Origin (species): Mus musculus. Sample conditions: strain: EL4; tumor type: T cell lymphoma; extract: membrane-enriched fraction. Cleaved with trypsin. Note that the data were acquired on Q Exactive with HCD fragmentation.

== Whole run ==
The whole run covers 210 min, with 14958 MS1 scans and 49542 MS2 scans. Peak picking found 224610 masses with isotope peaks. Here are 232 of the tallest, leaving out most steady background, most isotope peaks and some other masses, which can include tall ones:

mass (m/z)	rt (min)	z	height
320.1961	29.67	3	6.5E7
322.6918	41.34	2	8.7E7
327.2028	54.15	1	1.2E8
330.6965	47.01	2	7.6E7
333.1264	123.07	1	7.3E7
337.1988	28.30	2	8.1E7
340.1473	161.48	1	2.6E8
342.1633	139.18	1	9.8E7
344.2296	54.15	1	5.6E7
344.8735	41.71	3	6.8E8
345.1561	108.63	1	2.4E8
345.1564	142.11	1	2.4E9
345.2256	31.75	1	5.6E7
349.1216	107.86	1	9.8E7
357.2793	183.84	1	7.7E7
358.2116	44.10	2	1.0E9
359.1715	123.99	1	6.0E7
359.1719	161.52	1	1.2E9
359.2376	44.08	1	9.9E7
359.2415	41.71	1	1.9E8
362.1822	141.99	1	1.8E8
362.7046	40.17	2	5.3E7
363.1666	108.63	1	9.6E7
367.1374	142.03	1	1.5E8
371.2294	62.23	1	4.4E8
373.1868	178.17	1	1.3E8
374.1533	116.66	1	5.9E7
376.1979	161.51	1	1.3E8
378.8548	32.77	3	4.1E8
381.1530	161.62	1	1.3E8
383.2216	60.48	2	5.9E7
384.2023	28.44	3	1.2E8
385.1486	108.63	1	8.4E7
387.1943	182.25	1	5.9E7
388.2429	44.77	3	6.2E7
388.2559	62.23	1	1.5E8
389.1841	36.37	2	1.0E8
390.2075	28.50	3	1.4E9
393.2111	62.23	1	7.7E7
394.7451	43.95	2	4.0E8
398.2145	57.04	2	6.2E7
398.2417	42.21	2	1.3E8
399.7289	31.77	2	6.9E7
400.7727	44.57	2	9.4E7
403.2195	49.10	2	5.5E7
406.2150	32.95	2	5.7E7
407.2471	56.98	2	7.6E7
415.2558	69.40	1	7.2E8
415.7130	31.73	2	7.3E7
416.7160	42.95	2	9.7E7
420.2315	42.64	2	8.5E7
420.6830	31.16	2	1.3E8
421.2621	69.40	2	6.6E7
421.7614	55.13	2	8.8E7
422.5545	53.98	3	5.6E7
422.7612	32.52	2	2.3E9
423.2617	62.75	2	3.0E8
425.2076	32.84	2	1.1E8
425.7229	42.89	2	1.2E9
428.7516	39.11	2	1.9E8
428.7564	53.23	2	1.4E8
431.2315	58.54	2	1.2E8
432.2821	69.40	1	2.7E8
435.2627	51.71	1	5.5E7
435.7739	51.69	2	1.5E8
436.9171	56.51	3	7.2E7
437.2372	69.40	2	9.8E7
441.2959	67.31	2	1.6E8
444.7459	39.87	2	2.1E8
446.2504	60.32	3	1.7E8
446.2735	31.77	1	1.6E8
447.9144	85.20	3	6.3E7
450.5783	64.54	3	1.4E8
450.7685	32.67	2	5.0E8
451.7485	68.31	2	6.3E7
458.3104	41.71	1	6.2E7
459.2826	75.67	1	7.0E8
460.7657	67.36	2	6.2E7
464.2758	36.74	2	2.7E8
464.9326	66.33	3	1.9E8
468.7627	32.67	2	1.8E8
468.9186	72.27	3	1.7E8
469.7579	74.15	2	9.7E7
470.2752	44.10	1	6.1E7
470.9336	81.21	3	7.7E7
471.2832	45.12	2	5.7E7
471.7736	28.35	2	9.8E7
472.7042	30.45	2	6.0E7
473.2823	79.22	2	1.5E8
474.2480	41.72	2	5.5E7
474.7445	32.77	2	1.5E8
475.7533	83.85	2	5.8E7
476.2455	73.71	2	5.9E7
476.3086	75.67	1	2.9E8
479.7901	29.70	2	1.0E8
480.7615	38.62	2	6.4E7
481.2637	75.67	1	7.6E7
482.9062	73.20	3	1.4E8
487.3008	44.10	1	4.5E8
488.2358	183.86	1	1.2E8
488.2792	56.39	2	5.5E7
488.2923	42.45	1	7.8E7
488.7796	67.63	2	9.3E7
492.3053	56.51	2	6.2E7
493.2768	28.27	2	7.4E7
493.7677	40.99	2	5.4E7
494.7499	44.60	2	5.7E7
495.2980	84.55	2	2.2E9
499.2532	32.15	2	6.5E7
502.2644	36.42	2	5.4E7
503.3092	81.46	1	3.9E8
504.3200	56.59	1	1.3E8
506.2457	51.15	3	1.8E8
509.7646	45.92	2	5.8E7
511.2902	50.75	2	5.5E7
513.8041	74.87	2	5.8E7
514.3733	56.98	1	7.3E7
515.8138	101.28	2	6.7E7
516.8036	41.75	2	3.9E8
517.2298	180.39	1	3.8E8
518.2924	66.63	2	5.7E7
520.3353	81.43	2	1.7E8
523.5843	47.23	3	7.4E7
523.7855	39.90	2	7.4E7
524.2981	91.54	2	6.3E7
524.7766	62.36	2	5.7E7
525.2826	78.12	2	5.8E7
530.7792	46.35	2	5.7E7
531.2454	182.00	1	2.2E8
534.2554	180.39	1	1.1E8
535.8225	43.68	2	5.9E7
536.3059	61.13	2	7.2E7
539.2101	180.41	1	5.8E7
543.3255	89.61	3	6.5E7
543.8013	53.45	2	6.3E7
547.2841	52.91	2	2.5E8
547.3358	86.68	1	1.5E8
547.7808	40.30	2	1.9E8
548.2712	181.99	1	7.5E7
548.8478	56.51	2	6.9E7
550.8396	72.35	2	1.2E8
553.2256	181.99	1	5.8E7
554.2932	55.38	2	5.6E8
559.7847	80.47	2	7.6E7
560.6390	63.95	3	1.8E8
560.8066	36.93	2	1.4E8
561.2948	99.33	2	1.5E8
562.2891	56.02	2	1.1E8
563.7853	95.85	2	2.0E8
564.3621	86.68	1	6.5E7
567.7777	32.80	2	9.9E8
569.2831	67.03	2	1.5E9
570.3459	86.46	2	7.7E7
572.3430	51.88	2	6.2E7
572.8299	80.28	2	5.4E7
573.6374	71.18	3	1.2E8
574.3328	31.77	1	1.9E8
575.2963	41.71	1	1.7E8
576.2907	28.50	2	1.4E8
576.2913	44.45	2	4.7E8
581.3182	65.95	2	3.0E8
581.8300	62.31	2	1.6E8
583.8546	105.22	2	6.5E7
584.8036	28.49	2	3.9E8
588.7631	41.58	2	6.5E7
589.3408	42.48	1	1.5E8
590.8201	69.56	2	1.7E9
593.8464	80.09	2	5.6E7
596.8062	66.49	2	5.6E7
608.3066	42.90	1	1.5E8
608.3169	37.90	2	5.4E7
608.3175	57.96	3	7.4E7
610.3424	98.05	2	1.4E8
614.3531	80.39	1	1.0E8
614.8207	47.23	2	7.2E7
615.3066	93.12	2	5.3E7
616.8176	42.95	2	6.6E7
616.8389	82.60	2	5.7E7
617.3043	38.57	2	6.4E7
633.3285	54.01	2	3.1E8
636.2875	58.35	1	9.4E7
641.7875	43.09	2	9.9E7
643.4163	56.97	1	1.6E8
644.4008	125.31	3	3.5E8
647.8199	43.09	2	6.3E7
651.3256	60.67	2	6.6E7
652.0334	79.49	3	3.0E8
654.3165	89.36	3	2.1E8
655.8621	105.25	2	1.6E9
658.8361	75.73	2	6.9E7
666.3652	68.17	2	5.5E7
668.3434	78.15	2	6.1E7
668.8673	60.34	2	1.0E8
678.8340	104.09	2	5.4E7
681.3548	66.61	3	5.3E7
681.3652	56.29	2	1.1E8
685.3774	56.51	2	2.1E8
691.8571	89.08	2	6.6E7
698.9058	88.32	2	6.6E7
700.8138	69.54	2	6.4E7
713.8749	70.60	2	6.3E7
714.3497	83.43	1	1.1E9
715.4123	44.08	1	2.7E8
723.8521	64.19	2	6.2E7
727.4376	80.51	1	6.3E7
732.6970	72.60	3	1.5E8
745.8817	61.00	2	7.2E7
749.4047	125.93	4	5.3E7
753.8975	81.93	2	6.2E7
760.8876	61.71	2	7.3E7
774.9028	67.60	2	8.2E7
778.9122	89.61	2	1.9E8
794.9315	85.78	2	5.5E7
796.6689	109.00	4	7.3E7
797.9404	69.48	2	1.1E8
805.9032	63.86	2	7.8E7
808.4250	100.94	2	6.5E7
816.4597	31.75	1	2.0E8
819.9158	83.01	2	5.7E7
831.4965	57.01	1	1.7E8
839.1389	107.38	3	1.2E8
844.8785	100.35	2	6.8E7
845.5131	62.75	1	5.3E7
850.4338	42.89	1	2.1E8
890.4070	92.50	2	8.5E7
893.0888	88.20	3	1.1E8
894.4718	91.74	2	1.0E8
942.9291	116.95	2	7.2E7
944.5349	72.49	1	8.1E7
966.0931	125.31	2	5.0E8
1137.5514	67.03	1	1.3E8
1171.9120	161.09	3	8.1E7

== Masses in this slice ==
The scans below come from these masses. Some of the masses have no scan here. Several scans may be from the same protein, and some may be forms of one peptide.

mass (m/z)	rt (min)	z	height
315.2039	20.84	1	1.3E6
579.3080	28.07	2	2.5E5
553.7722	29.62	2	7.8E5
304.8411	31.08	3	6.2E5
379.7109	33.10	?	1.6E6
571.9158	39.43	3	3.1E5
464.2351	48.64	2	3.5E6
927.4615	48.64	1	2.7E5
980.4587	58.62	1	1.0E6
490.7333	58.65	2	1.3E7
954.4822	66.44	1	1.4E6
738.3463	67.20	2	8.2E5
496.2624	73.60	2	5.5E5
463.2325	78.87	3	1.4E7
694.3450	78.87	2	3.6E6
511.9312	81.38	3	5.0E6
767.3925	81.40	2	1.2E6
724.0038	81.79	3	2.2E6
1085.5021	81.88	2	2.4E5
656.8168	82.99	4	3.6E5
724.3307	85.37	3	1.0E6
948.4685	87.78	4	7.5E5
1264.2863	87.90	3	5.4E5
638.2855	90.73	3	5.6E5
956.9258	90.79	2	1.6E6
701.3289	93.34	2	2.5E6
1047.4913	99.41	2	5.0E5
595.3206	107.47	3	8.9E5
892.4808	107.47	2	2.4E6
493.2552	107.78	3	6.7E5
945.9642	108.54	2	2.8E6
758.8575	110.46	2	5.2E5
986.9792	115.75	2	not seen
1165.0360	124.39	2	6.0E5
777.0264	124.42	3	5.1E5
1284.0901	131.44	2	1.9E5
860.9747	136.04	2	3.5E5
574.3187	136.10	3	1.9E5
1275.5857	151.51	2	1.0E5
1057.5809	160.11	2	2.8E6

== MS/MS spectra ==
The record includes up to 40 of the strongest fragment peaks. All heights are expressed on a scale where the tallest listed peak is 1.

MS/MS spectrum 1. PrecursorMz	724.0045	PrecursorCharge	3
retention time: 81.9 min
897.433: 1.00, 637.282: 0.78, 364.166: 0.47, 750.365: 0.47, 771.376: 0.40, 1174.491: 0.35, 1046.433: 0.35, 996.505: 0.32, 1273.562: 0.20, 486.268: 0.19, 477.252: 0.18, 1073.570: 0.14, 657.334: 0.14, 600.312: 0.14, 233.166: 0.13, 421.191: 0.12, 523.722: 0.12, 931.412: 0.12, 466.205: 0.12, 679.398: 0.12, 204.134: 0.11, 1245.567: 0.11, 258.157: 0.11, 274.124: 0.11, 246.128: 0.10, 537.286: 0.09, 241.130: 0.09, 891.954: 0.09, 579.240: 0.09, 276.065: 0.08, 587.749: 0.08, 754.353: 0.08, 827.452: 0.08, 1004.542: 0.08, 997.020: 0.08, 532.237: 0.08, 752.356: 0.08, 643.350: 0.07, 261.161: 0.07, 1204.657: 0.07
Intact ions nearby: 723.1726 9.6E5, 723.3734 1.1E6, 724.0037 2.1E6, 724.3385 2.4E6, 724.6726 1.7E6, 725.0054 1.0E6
Assigned peaks:
204.13	y2 +GK
364.17	y3 +C[+57.0215]
477.25	y4 +I
637.28	y5 +C[+57.0215]
750.37	y6 +I
897.43	y7 +F
996.51	y8 +V
258.16	b2 +TR
486.27	b4 +LD
600.31	b5 +N
657.33	b6 +G
771.38	b7 +N
931.41	b8 +C[+57.0215]
466.21	b8(2+)
1046.43	b9 +D
523.72	b9(2+)
1174.49	b10 +Q
587.75	b10(2+)
1273.56	b11 +V
241.13	b2-NH3
754.35	b7-NH3
579.24	b10-NH3(2+)
1245.57	a11
233.17	internal FI-CO
246.13	internal IC[+57.0215]-CO
261.16	internal FI
274.12	internal IC[+57.0215]
276.07	internal C[+57.0215]D
421.19	internal FIC[+57.0215]
Suggested sequence: TRLDNGNC[+57.0215]DQVFIC[+57.0215]IC[+57.0215]GK
Match confidence: near certain, 99%
Runners-up: n/a
From: T-cell surface glycoprotein YE1/48 (Klra1, P20937)

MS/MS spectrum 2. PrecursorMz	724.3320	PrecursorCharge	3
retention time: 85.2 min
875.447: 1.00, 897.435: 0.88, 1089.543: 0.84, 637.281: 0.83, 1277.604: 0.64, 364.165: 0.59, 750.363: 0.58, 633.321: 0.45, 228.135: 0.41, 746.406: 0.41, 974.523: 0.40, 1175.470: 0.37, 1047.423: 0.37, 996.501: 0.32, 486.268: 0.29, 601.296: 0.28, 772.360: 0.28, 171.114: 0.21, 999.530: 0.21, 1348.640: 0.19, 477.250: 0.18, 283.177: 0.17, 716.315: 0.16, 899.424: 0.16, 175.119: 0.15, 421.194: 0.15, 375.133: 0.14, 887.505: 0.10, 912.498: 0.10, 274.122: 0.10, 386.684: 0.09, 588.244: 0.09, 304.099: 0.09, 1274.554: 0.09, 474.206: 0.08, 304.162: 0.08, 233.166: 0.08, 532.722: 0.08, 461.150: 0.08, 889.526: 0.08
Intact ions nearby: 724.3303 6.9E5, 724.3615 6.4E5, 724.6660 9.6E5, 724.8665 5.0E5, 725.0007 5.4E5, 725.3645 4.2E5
Compared with scan 1, this peptide measures about 0.98 Da heavier. Recurring here: that scan's b4, y3, y4, y5, y6, y7 and y8. Moved by the same mass, divided by the ion's charge: that scan's b5 to 601.30, b7 to 772.36, b9 to 1047.42, b10 to 1175.47, b10(2+) to 588.24.
Assigned peaks:
364.17	y3 +C[+57.0215]GK
477.25	y4 +I
637.28	y5 +C[+57.0215]
750.36	y6 +I
897.44	y7 +F
996.50	y8 +V
486.27	b4
601.30	b5 +N[+0.9840]
772.36	b7 +GN
386.68	b7(2+)
1047.42	b9 +C[+57.0215]D
1175.47	b10 +Q
588.24	b10(2+)
1274.55	b11 +V
228.14	internal QV
274.12	internal IC[+57.0215]
421.19	internal FIC[+57.0215]
Suggested sequence: TRLDN[+0.9840]GNC[+57.0215]DQVFIC[+57.0215]IC[+57.0215]GK
Match confidence: near certain, 98%
Runners-up: n/a
From: T-cell surface glycoprotein YE1/48 (Klra1, P20937)

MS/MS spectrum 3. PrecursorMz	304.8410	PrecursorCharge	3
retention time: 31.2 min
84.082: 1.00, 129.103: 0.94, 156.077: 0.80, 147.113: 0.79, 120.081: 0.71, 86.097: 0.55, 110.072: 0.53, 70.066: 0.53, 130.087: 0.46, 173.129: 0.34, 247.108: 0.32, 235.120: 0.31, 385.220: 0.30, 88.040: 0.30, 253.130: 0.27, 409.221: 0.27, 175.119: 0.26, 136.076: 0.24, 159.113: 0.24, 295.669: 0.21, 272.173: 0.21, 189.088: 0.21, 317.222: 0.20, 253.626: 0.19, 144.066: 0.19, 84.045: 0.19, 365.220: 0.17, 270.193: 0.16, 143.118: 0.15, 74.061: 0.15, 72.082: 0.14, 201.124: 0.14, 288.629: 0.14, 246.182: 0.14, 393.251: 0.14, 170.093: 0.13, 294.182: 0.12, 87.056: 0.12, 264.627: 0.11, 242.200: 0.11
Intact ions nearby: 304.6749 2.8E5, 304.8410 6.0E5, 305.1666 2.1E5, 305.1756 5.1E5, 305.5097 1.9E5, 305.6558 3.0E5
Assigned peaks:
156.08	y1 +H
253.13	y2 +P
270.19	b2 +RL
385.22	b3 +D
235.12	y2-H2O
242.20	a2
70.07	P immonium
84.08	K-NH3 immonium
86.10	L/I immonium
88.04	D immonium
110.07	H immonium
120.08	F immonium
Suggested sequence: RLDKFPH
Match confidence: very likely, 95%
Runners-up: n/a
From: T-cell surface glycoprotein YE1/48 (Klra1, P20937) (or a close relative)

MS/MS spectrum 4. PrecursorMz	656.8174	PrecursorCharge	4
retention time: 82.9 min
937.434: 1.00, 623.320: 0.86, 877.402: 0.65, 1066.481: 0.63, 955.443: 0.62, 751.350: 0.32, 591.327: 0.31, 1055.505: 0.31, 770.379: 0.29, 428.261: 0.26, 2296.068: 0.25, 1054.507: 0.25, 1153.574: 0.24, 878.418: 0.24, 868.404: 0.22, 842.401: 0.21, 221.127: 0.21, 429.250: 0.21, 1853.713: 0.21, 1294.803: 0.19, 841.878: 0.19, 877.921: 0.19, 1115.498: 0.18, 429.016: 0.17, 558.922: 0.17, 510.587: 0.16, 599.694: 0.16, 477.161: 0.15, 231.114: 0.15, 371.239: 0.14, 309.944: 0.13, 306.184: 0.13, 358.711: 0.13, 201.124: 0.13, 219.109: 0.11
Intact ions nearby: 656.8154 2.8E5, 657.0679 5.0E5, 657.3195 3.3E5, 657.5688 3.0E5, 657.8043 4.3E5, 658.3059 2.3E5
Assigned peaks:
868.40	y8
955.44	y9 +S
1054.51	y10 +V
1153.57	y11 +V
841.88	y15(2+)
877.40	y16(2+) +A
623.32	b6
770.38	b7 +F
937.43	y9-H2O
201.12	internal TV
1055.51	y10+i
Suggested sequence: AVHTVDFTADNYHVVSGADDYTVK
Match confidence: very likely, 90%
Runners-up: n/a
From: U3 small nucleolar RNA-associated protein 15 homolog (Utp15, Q8C7V3)
Apparently also in the isolation window: FTEWC[+57.0215]YGPVR (2+), giving y3 371.24, y4 428.26, y5 591.33, y6 751.35, y8 1066.48

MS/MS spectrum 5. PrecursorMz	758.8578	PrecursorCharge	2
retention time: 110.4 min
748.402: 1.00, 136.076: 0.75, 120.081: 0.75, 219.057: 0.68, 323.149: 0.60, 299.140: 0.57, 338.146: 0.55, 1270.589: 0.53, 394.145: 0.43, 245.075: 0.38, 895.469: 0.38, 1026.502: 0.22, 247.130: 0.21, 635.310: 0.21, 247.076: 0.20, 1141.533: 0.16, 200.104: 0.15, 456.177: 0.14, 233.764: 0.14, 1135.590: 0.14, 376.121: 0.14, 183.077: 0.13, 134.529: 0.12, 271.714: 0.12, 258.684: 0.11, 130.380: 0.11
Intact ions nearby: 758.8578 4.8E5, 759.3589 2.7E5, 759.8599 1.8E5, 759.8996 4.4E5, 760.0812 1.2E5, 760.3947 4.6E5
Assigned peaks:
247.13	y2 +ID
338.15	b3 +EHA
635.31	b6 +PSI
748.40	b7 +I
895.47	b8 +F
1026.50	b9 +M
1141.53	b10 +D
1270.59	b11 +E
245.08	internal DE
247.08	internal MD
376.12	internal MDE
394.15	internal FMD
120.08	F immonium
Suggested sequence: EHAPSIIFMDEID
Match confidence: near certain, 98%
Runners-up: n/a
From: 26S proteasome regulatory subunit 8 (Psmc5, P62196)

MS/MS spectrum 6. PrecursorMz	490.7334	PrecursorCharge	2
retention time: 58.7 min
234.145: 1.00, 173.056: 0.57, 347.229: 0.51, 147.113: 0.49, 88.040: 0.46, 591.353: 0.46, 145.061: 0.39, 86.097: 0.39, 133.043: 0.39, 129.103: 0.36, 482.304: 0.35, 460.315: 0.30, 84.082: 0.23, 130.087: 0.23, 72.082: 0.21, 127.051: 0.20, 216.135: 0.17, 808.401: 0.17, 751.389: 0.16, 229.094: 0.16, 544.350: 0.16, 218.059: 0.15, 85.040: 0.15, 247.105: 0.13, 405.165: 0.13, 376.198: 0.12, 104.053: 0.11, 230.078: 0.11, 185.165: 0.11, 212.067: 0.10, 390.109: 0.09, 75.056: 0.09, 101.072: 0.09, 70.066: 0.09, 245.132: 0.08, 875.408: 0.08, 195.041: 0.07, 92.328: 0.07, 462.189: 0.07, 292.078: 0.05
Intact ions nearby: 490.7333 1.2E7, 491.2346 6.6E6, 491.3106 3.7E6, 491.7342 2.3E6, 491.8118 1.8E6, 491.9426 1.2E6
Assigned peaks:
147.11	y1 +K
234.15	y2 +S
347.23	y3 +L
460.32	y4 +L
591.35	y5 +M
751.39	y6 +C[+57.0215]
376.20	y6(2+)
808.40	y7 +G
173.06	b2 +DG
230.08	b3 +G
390.11	b4 +C[+57.0215]
129.10	y1-H2O
130.09	y1-NH3
216.14	y2-H2O
212.07	b3-H2O
88.04	a1
145.06	a2
218.06	internal GC[+57.0215]
245.13	internal ML
292.08	internal C[+57.0215]M
405.17	internal C[+57.0215]ML
462.19	internal GC[+57.0215]ML
84.08	K-NH3 immonium
86.10	L/I immonium
104.05	M immonium
133.04	C(cam) immonium
Suggested sequence: DGGC[+57.0215]MLLSK
Match confidence: near certain, 99%
Runners-up: n/a
From: T-cell surface glycoprotein YE1/48 (Klra1, P20937)

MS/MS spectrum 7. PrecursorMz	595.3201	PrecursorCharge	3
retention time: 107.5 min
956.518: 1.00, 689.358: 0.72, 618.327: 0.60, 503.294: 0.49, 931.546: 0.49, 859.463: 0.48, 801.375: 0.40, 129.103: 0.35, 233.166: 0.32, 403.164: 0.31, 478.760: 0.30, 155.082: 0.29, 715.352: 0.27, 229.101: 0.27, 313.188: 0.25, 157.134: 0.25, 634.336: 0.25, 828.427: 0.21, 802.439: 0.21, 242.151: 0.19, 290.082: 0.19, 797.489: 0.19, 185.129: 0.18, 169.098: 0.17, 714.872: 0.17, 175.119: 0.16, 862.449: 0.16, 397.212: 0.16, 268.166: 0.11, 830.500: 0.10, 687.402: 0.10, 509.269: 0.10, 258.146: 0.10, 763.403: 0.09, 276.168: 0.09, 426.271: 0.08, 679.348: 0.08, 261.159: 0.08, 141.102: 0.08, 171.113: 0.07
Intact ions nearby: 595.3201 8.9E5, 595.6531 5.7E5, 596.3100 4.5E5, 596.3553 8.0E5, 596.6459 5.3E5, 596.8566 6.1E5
Assigned peaks:
175.12	y1 +R
276.17	y2 +T
503.29	y4 +QV
618.33	y5 +D
689.36	y6 +A
802.44	y7 +L
859.46	y8 +G
956.52	y9 +P
478.76	y9(2+)
185.13	b2 +AL
313.19	b3 +Q
426.27	b4 +I
715.35	b6 +C[+57.0215]E
828.43	b7 +L
157.13	a2
155.08	internal PG
171.11	internal GL
242.15	internal LQ
268.17	internal LPG
290.08	internal C[+57.0215]E
397.21	internal ELPG
403.16	internal IC[+57.0215]E
Suggested sequence: ALQIC[+57.0215]ELPGLADQVTR
Match confidence: near certain, 99%
Runners-up: n/a
From: Mitochondrial antiviral-signaling protein (Mavs, Q8VCF0)

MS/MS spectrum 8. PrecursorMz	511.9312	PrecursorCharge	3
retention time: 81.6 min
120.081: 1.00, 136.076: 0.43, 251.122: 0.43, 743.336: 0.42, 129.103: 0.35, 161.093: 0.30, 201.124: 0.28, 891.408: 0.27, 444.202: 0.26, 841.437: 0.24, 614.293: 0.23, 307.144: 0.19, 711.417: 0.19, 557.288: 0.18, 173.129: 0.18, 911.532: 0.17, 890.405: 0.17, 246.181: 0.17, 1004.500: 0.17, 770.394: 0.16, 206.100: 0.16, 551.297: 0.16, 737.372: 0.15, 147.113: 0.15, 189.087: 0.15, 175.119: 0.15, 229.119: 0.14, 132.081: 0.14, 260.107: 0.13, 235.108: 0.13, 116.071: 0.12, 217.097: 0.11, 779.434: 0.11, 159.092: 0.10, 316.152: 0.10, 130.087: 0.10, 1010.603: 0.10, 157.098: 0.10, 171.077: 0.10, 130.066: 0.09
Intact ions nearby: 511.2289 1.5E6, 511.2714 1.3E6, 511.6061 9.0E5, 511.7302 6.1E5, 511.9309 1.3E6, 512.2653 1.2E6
Assigned peaks:
147.11	y1 +K
307.14	y2 +C[+57.0215]
444.20	y3 +H
557.29	y4 +I
770.39	y6 +NV
841.44	y7 +A
1004.50	y8 +Y
189.09	b2 +TS
129.10	y1-H2O
130.09	y1-NH3
171.08	b2-H2O
161.09	a2
316.15	internal SLD
136.08	Y immonium
Suggested sequence: TSLDLYANVIHC[+57.0215]K
Match confidence: near certain, 99%
Runners-up: n/a
From: Isocitrate dehydrogenase [NAD] subunit gamma 1, mitochondrial (Idh3g, P70404)

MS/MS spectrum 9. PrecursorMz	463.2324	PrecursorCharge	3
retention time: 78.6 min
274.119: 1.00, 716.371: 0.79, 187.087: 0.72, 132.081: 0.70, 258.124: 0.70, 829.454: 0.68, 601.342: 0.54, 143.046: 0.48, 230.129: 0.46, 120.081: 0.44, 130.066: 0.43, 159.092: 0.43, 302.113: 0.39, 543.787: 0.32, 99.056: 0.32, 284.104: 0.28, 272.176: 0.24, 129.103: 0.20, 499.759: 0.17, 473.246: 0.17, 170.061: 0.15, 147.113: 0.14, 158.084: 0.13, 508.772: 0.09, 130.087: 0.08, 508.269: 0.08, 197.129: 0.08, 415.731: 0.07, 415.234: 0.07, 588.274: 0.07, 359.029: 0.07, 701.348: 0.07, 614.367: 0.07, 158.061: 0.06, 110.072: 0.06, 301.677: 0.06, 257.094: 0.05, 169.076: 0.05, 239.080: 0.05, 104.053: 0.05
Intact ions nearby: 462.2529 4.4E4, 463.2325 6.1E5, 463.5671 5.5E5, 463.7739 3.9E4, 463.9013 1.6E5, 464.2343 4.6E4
Assigned peaks:
147.11	y1 +K
601.34	y5
716.37	y6 +D
829.45	y7 +I
415.23	y7(2+)
508.27	y8(2+) +W
543.79	y9(2+) +A
302.11	b2 +DW
129.10	y1-H2O
130.09	y1-NH3
499.76	y8-NH3(2+)
284.10	b2-H2O
274.12	a2
230.13	internal WA-CO
258.12	internal WA
159.09	W immonium
508.77	y8(2+)+i
Suggested sequence: DWAWIDNRPSK
Match confidence: near certain, 99%
Runners-up: n/a
From: T-cell surface glycoprotein YE1/48 (Klra1, P20937) (or a close relative)

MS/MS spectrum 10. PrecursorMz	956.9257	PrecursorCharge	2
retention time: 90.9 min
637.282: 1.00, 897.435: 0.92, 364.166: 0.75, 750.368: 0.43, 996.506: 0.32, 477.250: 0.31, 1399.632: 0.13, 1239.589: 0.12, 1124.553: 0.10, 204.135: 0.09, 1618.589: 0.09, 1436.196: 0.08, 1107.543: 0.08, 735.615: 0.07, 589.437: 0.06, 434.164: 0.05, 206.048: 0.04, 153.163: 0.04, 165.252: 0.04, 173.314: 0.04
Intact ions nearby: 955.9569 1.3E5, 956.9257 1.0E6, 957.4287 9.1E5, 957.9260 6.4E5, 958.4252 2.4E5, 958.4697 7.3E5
Compared with scan 1, this peptide measures about 257.15 Da lighter. Recurring here: scan 1's y2, y3, y4, y5, y6, y7 and y8.
Assigned peaks:
204.14	y2 +GK
364.17	y3 +C[+57.0215]
477.25	y4 +I
637.28	y5 +C[+57.0215]
750.37	y6 +I
897.44	y7 +F
996.51	y8 +V
1124.55	y9 +Q
1239.59	y10 +D
1399.63	y11 +C[+57.0215]
1107.54	y9-NH3
Suggested sequence: LDNGNC[+57.0215]DQVFIC[+57.0215]IC[+57.0215]GK
Match confidence: near certain, 99%
Runners-up: n/a
From: T-cell surface glycoprotein YE1/48 (Klra1, P20937)

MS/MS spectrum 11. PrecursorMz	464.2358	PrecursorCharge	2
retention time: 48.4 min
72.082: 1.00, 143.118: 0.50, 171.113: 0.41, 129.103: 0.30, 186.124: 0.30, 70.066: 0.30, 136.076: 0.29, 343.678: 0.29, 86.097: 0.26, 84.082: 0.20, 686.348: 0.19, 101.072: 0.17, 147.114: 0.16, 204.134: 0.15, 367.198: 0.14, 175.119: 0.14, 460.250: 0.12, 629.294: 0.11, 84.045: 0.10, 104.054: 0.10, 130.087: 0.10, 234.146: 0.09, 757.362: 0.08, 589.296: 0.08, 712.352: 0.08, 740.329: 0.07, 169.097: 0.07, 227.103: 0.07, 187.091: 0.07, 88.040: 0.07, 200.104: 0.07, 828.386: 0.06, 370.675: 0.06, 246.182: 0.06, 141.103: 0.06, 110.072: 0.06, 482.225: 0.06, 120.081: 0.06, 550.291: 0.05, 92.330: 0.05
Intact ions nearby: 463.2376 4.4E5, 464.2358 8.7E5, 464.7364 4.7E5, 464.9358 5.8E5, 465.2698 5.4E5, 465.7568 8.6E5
Assigned peaks:
147.11	y1 +K
204.13	y2 +G
367.20	y3 +Y
482.23	y4 +D
629.29	y5 +F
828.39	y7 +AQ
171.11	b2 +VA
129.10	y1-H2O
130.09	y1-NH3
186.12	y2-H2O
740.33	y6-NH3
143.12	a2
200.10	internal AQ
72.08	V immonium
84.05	Q-NH3 immonium
84.08	K-NH3 immonium
88.04	D immonium
101.07	Q immonium
120.08	F immonium
136.08	Y immonium
Suggested sequence: VAQFDYGK
Match confidence: near certain, 99%
Runners-up: n/a
From: ATPase family AAA domain-containing protein 3A (Atad3a, Q925I1)

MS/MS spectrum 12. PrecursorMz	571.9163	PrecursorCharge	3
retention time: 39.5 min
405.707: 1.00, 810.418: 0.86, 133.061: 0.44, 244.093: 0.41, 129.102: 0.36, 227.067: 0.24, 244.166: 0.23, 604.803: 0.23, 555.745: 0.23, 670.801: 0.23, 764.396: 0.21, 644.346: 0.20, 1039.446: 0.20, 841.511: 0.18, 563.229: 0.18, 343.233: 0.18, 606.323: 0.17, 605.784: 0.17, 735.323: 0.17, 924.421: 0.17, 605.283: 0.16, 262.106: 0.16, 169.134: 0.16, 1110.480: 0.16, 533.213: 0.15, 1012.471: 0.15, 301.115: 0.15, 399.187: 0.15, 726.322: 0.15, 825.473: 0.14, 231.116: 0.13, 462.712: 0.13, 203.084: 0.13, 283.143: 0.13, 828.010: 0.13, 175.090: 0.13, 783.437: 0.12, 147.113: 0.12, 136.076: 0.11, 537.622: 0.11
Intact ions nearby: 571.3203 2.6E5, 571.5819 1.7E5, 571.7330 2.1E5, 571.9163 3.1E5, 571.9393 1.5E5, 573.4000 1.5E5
Assigned peaks:
147.11	y1 +K
606.32	y5
764.40	y7 +SA
924.42	y8 +C[+57.0215]
462.71	y8(2+)
1039.45	y9 +D
1110.48	y10 +A
555.75	y10(2+)
605.28	y11(2+) +V
670.80	y12(2+) +M
735.32	y13(2+) +E
244.09	b2 +DQ
129.10	y1-H2O
726.32	y13-H2O(2+)
227.07	b2-NH3
605.78	y11(2+)+i
Suggested sequence: DQEMVADC[+57.0215]SATSDRK isolated at M+1
Match confidence: very likely, 90%
Runners-up: n/a

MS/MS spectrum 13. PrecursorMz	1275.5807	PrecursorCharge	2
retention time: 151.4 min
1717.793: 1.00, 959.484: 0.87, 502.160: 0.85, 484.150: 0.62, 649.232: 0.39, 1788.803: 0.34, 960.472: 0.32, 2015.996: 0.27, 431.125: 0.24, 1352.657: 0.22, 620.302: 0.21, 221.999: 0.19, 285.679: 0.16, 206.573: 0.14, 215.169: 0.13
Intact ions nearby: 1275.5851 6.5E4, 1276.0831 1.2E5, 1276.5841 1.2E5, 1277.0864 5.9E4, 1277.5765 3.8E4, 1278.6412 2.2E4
Assigned peaks:
620.30	y4
959.48	y7 +PIE
1717.79	y13
1788.80	y14 +A
431.13	b4
502.16	b5 +A
649.23	b6 +F
484.15	b5-H2O
Suggested sequence: C[+39.9949]GETAFIAPQC[+57.0215]EMIPIEWVC[+57.0215]R
Match confidence: long shot, 35%
Runners-up: something else - likely, 65%
From: Bifunctional phosphoribosylaminoimidazole carboxylase/phosphoribosylaminoimidazole succinocarboxamide synthetase (Paics, Q9DCL9), if the peptide is right

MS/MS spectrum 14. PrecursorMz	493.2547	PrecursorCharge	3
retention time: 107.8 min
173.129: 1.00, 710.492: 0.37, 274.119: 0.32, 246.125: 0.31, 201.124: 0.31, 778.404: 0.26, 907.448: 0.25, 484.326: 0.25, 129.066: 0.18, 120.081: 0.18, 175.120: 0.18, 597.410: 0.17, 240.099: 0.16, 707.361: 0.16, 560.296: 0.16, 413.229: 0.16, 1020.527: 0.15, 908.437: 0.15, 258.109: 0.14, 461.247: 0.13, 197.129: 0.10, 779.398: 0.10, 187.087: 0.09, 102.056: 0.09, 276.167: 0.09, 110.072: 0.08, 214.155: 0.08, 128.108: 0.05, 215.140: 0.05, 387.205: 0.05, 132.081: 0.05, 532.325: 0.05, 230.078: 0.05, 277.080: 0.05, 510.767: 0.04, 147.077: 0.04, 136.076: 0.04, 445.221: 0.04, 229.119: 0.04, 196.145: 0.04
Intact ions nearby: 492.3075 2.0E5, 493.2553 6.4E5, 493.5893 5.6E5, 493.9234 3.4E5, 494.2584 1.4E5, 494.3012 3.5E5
Assigned peaks:
175.12	y1 +R
276.17	y2 +T
413.23	y3 +H
560.30	y4 +F
707.36	y5 +F
778.40	y6 +A
907.45	y7 +E
1020.53	y8 +I
510.77	y8(2+)
201.12	b2 +SL
445.22	y7-H2O(2+)
173.13	a2
240.10	internal EQ-H2O
258.11	internal EQ
102.06	E immonium
110.07	H immonium
120.08	F immonium
Suggested sequence: SLEQIEAFFHTR
Match confidence: near certain, 99%
Runners-up: n/a
From: Solute carrier family 2, facilitated glucose transporter member 6 (Slc2a6, Q3UDF0)

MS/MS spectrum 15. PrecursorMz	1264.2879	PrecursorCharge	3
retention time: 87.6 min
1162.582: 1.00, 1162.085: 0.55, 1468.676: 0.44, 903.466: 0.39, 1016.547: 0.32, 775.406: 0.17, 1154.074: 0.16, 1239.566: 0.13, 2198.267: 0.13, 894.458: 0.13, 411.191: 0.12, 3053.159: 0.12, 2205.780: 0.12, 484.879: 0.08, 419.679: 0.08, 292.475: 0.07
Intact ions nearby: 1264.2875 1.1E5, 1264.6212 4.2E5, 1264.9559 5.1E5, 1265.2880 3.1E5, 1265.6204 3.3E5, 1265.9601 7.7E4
Assigned peaks:
775.41	y8
903.47	y9 +Q
1016.55	y10 +L
1162.09	y22(2+)
1239.57	b11
1468.68	b13 +TQ
411.19	internal PPES
1162.58	y22(2+)+i
Suggested sequence: ETPSC[+57.0215]PKPVQDTQPPESPVENSEQLLQTNSGAVAR
Match confidence: toss-up, 60%
Runners-up: something else - toss-up, 40%
From: Mitochondrial antiviral-signaling protein (Mavs, Q8VCF0), if the peptide is right

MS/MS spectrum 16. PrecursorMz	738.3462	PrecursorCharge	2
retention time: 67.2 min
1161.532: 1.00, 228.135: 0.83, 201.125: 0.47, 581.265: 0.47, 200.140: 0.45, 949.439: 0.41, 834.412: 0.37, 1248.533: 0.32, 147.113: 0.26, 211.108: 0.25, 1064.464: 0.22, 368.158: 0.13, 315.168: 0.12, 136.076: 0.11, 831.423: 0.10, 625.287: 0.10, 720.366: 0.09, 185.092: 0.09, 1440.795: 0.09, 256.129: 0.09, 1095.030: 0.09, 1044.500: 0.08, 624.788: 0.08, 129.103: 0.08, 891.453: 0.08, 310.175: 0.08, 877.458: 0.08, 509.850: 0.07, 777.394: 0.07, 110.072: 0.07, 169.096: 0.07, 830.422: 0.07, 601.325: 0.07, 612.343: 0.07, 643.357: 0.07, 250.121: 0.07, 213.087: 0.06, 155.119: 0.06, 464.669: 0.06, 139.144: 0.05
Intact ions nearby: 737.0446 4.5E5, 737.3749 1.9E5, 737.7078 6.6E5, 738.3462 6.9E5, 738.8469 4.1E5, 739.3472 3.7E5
Assigned peaks:
720.37	y6
777.39	y7 +G
834.41	y8 +G
949.44	y9 +D
1064.46	y10 +D
1161.53	y11 +P
581.27	y11(2+)
1248.53	y12 +S
624.79	y12(2+)
228.14	b2 +NL
315.17	b3 +S
211.11	b2-NH3
200.14	a2
185.09	internal SP
201.13	internal LS
213.09	internal PD
625.29	y12(2+)+i
Suggested sequence: NLSPDDGGSVEVMR
Match confidence: near certain, 99%
Runners-up: n/a
From: WD repeat domain 36 (Wdr36, Q3TAQ9)

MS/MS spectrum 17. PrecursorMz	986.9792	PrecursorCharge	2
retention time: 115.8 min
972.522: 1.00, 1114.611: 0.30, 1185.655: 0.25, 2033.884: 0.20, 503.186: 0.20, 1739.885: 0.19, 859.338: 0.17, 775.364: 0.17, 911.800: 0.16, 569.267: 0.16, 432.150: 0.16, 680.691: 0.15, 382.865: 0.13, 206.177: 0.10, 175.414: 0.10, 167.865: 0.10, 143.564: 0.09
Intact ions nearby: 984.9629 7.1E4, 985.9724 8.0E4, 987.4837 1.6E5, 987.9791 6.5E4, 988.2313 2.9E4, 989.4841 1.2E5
Assigned peaks:
972.52	y10
1114.61	y12 +AA
1185.66	y13 +A
432.15	b3 +[+42.0106]-MEE
503.19	b4 +A
859.34	b8
Suggested sequence: [+42.0106]-MEEAEGVAAAPGPASGLAFR
Match confidence: very likely, 90%
Runners-up: n/a
From: Reticulophagy regulator 3 (Retreg3, Q9CQV4)

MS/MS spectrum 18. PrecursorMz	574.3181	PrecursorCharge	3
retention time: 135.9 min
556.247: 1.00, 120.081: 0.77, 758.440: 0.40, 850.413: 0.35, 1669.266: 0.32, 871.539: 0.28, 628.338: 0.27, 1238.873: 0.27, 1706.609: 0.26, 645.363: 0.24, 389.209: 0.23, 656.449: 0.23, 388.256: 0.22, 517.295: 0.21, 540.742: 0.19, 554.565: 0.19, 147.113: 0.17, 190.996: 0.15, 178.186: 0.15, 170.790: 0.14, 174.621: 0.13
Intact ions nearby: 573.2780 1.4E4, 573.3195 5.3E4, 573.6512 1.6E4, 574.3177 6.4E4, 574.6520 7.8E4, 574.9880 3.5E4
Assigned peaks:
147.11	y1 +K
388.26	y4 +AGI
517.30	y5 +E
645.36	y6 +Q
758.44	y7 +L
850.41	b7
628.34	y6-NH3
120.08	F immonium
Suggested sequence: ITSC[+57.0215]IFQLLQEAGIK
Match confidence: very likely, 90%
Runners-up: n/a
From: Bifunctional phosphoribosylaminoimidazole carboxylase/phosphoribosylaminoimidazole succinocarboxamide synthetase (Paics, Q9DCL9)

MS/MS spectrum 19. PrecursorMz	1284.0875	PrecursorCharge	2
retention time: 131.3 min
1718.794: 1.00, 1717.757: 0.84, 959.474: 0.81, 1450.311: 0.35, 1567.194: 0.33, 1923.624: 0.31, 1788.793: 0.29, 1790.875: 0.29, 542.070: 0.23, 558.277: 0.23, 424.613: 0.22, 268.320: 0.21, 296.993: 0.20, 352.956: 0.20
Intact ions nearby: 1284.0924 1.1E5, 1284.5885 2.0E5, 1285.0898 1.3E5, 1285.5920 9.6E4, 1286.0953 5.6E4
Assigned peaks:
959.47	y7
1717.76	y13
1788.79	y14 +A
Suggested sequence: C[+57.0215]GETAFIAPQC[+57.0215]EMIPIEWVC[+57.0215]R
Match confidence: toss-up, 60%
Runners-up: something else - toss-up, 40%
From: Bifunctional phosphoribosylaminoimidazole carboxylase/phosphoribosylaminoimidazole succinocarboxamide synthetase (Paics, Q9DCL9), if the peptide is right

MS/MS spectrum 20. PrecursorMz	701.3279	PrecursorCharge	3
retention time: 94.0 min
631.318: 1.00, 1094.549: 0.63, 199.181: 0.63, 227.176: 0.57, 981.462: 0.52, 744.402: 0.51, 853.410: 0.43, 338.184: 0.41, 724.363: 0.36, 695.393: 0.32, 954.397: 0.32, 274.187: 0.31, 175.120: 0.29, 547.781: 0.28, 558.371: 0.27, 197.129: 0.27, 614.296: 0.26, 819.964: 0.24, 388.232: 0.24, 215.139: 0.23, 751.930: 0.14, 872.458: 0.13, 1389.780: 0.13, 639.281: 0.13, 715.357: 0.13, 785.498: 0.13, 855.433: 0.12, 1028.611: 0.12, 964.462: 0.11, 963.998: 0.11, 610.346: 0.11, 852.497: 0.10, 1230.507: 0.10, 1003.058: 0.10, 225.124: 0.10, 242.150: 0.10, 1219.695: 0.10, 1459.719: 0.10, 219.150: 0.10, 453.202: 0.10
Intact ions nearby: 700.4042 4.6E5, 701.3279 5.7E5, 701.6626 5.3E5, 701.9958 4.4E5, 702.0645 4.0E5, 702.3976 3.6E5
Assigned peaks:
175.12	y1 +R
274.19	y2 +V
388.23	y3 +N
631.32	y5 +QD
744.40	y6 +I
872.46	y7 +Q
639.28	b6
954.40	b8 +WE
1230.51	b10 +FE
614.30	y5-NH3
855.43	y7-NH3
Suggested sequence: ADSEVHWEFEQIQDNVR
Match confidence: near certain, 99%
Runners-up: n/a
From: Solute carrier family 2, facilitated glucose transporter member 6 (Slc2a6, Q3UDF0)

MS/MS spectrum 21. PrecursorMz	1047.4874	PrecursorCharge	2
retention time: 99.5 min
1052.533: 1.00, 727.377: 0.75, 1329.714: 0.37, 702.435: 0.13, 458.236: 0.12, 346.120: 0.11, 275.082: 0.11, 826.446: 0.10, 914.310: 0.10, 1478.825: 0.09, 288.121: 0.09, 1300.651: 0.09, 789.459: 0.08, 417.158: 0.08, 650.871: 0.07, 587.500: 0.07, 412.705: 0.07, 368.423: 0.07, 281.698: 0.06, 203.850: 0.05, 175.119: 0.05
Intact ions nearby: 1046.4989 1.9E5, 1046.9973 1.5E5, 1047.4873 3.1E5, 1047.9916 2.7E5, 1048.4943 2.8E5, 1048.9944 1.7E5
Assigned peaks:
175.12	y1 +R
458.24	y4 +PGE
727.38	y7 +PAT
826.45	y8 +V
1052.53	y10 +PE
1300.65	y12 +TF
288.12	b3 +TEG
Suggested sequence: TEGLDYDTFPEVPATPGER
Match confidence: very likely, 90%
Runners-up: n/a
From: Solute carrier family 2, facilitated glucose transporter member 6 (Slc2a6, Q3UDF0)

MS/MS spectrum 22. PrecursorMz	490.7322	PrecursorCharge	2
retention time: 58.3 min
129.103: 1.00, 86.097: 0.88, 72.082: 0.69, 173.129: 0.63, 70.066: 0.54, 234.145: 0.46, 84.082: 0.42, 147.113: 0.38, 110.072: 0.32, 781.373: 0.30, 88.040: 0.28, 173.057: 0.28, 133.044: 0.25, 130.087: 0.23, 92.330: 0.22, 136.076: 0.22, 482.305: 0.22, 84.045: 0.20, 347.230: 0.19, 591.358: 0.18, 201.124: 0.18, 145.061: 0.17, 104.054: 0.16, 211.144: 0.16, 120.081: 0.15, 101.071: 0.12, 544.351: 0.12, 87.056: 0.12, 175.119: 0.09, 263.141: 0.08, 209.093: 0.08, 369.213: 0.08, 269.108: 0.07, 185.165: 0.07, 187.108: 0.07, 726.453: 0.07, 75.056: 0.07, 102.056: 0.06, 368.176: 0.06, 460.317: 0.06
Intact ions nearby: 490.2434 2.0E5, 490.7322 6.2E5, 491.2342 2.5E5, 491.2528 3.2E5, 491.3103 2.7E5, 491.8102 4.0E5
The same precursor as scan 6 and at about the same time. Shared peaks include that scan's b2, y1, y2, y3, y4 and y5.
Assigned peaks:
147.11	y1 +K
234.15	y2 +S
347.23	y3 +L
460.32	y4 +L
591.36	y5 +M
173.06	b2 +DG
129.10	y1-H2O
130.09	y1-NH3
88.04	a1
145.06	a2
84.08	K-NH3 immonium
86.10	L/I immonium
104.05	M immonium
133.04	C(cam) immonium
Suggested sequence: DGGC[+57.0215]MLLSK
Match confidence: near certain, 99%
Runners-up: n/a
From: T-cell surface glycoprotein YE1/48 (Klra1, P20937)

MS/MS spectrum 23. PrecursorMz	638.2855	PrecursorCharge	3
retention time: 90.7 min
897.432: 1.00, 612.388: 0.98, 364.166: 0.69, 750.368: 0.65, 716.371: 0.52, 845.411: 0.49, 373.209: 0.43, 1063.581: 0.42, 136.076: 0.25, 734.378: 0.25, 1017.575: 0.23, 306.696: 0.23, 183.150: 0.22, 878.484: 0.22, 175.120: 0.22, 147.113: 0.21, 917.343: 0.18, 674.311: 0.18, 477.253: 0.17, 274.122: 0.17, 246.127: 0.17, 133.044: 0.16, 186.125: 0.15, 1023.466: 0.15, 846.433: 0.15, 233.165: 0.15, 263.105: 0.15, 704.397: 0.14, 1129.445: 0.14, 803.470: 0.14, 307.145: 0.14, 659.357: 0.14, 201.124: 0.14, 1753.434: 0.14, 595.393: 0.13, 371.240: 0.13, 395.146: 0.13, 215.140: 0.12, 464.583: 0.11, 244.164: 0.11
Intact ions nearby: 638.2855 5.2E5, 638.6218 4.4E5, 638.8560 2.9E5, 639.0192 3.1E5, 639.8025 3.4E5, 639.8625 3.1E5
Same neutral mass as scan 10, at another charge and at about the same time. Shared peaks include that scan's y3, y4, y6 and y7.
Assigned peaks:
147.11	y1 +K
364.17	y3 +C[+57.0215]G
477.25	y4 +I
750.37	y6 +IC[+57.0215]
897.43	y7 +F
917.34	b8
186.13	y2-H2O
201.12	a2
133.04	C(cam) immonium
Suggested sequence: LDNGNC[+57.0215]DQVFIC[+57.0215]IC[+57.0215]GK
Match confidence: very likely, 90%
Runners-up: n/a
From: T-cell surface glycoprotein YE1/48 (Klra1, P20937)

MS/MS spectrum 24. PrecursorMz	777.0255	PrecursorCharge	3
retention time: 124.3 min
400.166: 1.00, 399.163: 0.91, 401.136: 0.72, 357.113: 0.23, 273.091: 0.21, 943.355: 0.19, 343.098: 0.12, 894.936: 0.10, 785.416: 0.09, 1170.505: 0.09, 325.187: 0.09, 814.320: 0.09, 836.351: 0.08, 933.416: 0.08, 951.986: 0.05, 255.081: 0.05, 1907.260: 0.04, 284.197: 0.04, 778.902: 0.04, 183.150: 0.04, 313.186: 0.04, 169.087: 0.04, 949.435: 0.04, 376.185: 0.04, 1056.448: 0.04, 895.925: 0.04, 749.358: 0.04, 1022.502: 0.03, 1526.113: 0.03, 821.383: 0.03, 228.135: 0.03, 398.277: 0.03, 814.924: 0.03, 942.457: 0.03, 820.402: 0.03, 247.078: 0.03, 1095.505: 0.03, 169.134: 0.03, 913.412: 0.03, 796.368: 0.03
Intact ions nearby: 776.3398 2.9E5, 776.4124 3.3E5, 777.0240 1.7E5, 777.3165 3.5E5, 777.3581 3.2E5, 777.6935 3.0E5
Assigned peaks:
376.19	y3 +NDK
814.32	y6 +C[+57.0215]FM
943.36	y7 +E
1056.45	y8 +I
1170.51	y9 +N
836.35	b8
949.44	b9 +L
796.37	y13-NH3(2+)
Suggested sequence: LMSSNSTDLPLNIEC[+57.0215]FMNDK
Match confidence: very likely, 90%
Runners-up: n/a
From: Heat shock protein 105 kDa (Hsph1, Q61699)

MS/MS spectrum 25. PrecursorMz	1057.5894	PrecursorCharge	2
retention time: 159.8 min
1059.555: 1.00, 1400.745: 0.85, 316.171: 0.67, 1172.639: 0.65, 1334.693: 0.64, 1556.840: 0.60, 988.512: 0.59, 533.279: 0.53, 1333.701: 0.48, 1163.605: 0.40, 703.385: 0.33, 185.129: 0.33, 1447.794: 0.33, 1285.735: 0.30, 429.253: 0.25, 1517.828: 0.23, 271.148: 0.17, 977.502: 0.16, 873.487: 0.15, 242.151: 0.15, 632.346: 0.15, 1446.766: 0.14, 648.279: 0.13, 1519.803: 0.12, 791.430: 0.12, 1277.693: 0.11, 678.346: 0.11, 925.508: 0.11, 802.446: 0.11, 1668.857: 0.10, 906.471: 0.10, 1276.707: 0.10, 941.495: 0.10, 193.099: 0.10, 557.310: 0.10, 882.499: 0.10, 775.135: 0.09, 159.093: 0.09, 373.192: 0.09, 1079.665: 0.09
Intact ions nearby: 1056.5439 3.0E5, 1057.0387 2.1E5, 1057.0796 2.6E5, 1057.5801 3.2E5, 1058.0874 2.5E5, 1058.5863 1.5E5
Assigned peaks: no ion series assigned
Suggested sequence: not identified

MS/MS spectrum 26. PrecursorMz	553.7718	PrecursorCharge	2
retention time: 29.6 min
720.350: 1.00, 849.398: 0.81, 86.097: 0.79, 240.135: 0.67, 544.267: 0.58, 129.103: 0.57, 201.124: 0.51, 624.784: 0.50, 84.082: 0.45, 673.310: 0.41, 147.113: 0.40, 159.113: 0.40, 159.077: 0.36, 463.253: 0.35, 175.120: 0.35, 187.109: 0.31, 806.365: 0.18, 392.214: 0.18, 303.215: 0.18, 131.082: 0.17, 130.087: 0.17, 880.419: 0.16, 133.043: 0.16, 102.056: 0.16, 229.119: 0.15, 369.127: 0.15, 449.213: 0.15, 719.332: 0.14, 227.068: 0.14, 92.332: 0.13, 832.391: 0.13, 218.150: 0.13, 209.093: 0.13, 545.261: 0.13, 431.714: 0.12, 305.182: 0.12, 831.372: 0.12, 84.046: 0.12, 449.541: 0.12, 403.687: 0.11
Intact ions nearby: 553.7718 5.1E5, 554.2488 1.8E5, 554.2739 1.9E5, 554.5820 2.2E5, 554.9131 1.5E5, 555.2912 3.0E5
Assigned peaks:
147.11	y1 +K
305.18	y3 +TG
392.21	y4 +S
463.25	y5 +A
720.35	y8 +GAE
849.40	y9 +E
159.08	b2 +AS
129.10	y1-H2O
130.09	y1-NH3
187.11	y2-NH3
240.14	b3-H2O
131.08	a2
545.26	parent-NH3(2+)
201.12	internal VE-CO
229.12	internal VE
84.05	E-H2O immonium
84.08	K-NH3 immonium
102.06	E immonium
Suggested sequence: ASVEGAEASTGK
Match confidence: near certain, 99%
Runners-up: n/a
From: Probable RNA-binding protein 19 (Rbm19, Q8R3C6)

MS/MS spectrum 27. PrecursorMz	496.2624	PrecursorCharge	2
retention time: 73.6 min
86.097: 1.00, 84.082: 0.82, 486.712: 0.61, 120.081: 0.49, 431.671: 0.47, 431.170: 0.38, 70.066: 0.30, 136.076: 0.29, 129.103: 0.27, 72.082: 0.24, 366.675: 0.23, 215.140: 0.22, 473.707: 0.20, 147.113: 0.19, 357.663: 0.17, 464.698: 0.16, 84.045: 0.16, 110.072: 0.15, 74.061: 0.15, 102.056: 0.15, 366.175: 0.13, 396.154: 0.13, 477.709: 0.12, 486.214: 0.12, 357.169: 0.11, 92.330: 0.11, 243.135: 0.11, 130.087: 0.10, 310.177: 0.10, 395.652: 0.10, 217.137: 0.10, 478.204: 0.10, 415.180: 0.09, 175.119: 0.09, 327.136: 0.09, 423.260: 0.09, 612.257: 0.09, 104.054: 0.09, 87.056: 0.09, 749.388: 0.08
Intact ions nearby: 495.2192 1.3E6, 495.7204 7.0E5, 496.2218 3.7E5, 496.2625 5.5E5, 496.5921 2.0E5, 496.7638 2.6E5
Assigned peaks:
147.11	y1 +K
310.18	y2 +Y
423.26	y3 +L
749.39	y5 +YY
243.14	b2 +LE
129.10	y1-H2O
130.09	y1-NH3
215.14	a2
84.05	E-H2O immonium
84.08	K-NH3 immonium
86.10	L/I immonium
102.06	E immonium
136.08	Y immonium
Suggested sequence: LEYYLYK
Match confidence: very likely, 95%
Runners-up: n/a
From: Transmembrane protein 135 (Tmem135, Q9CYV5)

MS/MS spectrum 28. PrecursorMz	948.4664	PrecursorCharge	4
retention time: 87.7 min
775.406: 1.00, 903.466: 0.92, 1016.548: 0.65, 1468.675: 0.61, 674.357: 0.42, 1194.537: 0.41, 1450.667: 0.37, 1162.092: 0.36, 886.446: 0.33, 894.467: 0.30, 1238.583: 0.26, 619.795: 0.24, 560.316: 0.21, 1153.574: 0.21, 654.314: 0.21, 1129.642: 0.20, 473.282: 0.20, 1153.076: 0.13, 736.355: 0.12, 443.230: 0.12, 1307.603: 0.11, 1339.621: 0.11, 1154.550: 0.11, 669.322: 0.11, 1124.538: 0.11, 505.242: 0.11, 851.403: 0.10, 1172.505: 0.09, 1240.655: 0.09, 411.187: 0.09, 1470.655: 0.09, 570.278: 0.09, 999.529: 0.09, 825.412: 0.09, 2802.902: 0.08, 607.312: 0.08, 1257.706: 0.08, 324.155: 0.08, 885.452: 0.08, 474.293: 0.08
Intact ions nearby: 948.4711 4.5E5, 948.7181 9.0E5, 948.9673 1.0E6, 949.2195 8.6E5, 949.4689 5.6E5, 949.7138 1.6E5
Assigned peaks:
473.28	y5
560.32	y6 +S
674.36	y7 +N
775.41	y8 +T
903.47	y9 +Q
1016.55	y10 +L
1129.64	y11 +L
1257.71	y12 +Q
1162.09	y22(2+)
1124.54	b10
1468.68	b13 +DTQ
885.45	y9-H2O
886.45	y9-NH3
443.23	y9-H2O(2+)
999.53	y10-NH3
1240.66	y12-NH3
1153.08	y22-H2O(2+)
1153.57	y22-NH3(2+)
1450.67	b13-H2O
1194.54	b22-NH3(2+)
324.16	internal PPE
411.19	internal PPES
607.31	internal PPESPV
669.32	internal PVQDTQ
Suggested sequence: ETPSC[+57.0215]PKPVQDTQPPESPVENSEQLLQTNSGAVAR
Match confidence: very likely, 90%
Runners-up: n/a
From: Mitochondrial antiviral-signaling protein (Mavs, Q8VCF0)

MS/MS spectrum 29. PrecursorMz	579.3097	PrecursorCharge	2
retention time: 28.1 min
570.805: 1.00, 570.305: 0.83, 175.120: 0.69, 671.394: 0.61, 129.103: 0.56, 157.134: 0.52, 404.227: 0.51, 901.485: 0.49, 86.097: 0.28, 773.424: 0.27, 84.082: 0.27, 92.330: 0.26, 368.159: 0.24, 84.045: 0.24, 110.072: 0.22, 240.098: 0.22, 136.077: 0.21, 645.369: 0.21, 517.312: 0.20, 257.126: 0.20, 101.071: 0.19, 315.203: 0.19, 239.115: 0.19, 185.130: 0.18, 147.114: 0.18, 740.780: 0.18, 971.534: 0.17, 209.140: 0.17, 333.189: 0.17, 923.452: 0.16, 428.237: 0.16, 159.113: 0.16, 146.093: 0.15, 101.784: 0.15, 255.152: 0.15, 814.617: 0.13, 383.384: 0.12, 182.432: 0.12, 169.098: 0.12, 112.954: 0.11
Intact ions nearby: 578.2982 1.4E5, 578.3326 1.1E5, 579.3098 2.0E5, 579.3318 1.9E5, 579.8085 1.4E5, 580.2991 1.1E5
Assigned peaks:
175.12	y1 +R
333.19	y3 +SA
404.23	y4 +A
517.31	y5 +L
645.37	y6 +Q
773.42	y7 +Q
901.49	y8 +Q
257.13	b2 +QQ
239.12	b2-H2O
240.10	b2-NH3
368.16	b3-NH3
101.07	a1
570.31	parent-H2O(2+)
157.13	internal LA-CO
185.13	internal LA
84.05	Q-NH3 immonium
86.10	L/I immonium
570.81	parent-H2O(2+)+i
Suggested sequence: QQQQQLASAR
Match confidence: near certain, 99%
Runners-up: n/a
From: Chromatin target of PRMT1 protein (Chtop, Q9CY57)

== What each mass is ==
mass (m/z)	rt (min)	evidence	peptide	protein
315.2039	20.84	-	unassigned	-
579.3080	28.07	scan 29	QQQQQLASAR	Chtop
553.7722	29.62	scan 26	ASVEGAEASTGK	Rbm19
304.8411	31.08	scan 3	RLDKFPH	Klra1 (or a close relative)
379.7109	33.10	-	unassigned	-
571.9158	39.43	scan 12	DQEMVADC[+57.0215]SATSDRK isolated at M+1	-
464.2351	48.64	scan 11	VAQFDYGK	Atad3a
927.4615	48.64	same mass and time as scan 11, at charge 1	VAQFDYGK	Atad3a
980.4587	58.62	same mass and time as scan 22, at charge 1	DGGC[+57.0215]MLLSK	Klra1
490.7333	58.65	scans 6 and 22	DGGC[+57.0215]MLLSK	Klra1
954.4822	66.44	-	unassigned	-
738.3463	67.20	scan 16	NLSPDDGGSVEVMR	Wdr36
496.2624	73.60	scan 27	LEYYLYK	Tmem135
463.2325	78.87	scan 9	DWAWIDNRPSK	Klra1 (or a close relative)
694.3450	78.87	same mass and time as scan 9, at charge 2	DWAWIDNRPSK	Klra1 (or a close relative)
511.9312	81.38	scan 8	TSLDLYANVIHC[+57.0215]K	Idh3g
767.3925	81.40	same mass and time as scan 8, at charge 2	TSLDLYANVIHC[+57.0215]K	Idh3g
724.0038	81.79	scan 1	TRLDNGNC[+57.0215]DQVFIC[+57.0215]IC[+57.0215]GK	Klra1
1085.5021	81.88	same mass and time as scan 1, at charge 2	TRLDNGNC[+57.0215]DQVFIC[+57.0215]IC[+57.0215]GK	Klra1
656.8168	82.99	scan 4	AVHTVDFTADNYHVVSGADDYTVK	Utp15
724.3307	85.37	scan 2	TRLDN[+0.9840]GNC[+57.0215]DQVFIC[+57.0215]IC[+57.0215]GK	Klra1
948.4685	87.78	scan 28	ETPSC[+57.0215]PKPVQDTQPPESPVENSEQLLQTNSGAVAR	Mavs
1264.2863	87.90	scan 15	ETPSC[+57.0215]PKPVQDTQPPESPVENSEQLLQTNSGAVAR (uncertain)	Mavs, if the peptide is right
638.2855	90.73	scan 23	LDNGNC[+57.0215]DQVFIC[+57.0215]IC[+57.0215]GK	Klra1
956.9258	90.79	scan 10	LDNGNC[+57.0215]DQVFIC[+57.0215]IC[+57.0215]GK	Klra1
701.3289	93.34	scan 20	ADSEVHWEFEQIQDNVR	Slc2a6
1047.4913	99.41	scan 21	TEGLDYDTFPEVPATPGER	Slc2a6
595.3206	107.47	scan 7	ALQIC[+57.0215]ELPGLADQVTR	Mavs
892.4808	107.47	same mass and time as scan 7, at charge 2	ALQIC[+57.0215]ELPGLADQVTR	Mavs
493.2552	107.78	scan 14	SLEQIEAFFHTR	Slc2a6
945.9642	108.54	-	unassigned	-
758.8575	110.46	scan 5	EHAPSIIFMDEID	Psmc5
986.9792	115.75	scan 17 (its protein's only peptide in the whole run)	[+42.0106]-MEEAEGVAAAPGPASGLAFR	Retreg3 (rests on one peptide)
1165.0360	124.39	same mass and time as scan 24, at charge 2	LMSSNSTDLPLNIEC[+57.0215]FMNDK	Hsph1
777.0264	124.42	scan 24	LMSSNSTDLPLNIEC[+57.0215]FMNDK	Hsph1
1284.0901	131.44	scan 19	C[+57.0215]GETAFIAPQC[+57.0215]EMIPIEWVC[+57.0215]R (uncertain)	Paics, if the peptide is right
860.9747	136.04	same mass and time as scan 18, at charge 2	ITSC[+57.0215]IFQLLQEAGIK	Paics
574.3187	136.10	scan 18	ITSC[+57.0215]IFQLLQEAGIK	Paics
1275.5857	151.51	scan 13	C[+39.9949]GETAFIAPQC[+57.0215]EMIPIEWVC[+57.0215]R (only a guess)	Paics, if the peptide is right
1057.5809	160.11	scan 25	unassigned	-

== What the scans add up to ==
- Scans 1, 2, 3, 6, 9, 10, 22 and 23: 5 peptides of T-cell surface glycoprotein YE1/48 (Klra1, P20937). These scans cover residues 207-217 and 229-262 of its 262 residues. 2 of the peptides could also come from a close relative.
- Scans 7 and 28: 2 peptides of Mitochondrial antiviral-signaling protein (Mavs, Q8VCF0). These scans cover residues 75-90 and 136-170 of its 503 residues. Scan 15 may belong here too.
- Scans 14, 20 and 21: 3 peptides of Solute carrier family 2, facilitated glucose transporter member 6 (Slc2a6, Q3UDF0). These scans cover residues 8-26, 238-254 and 480-491 of its 497 residues.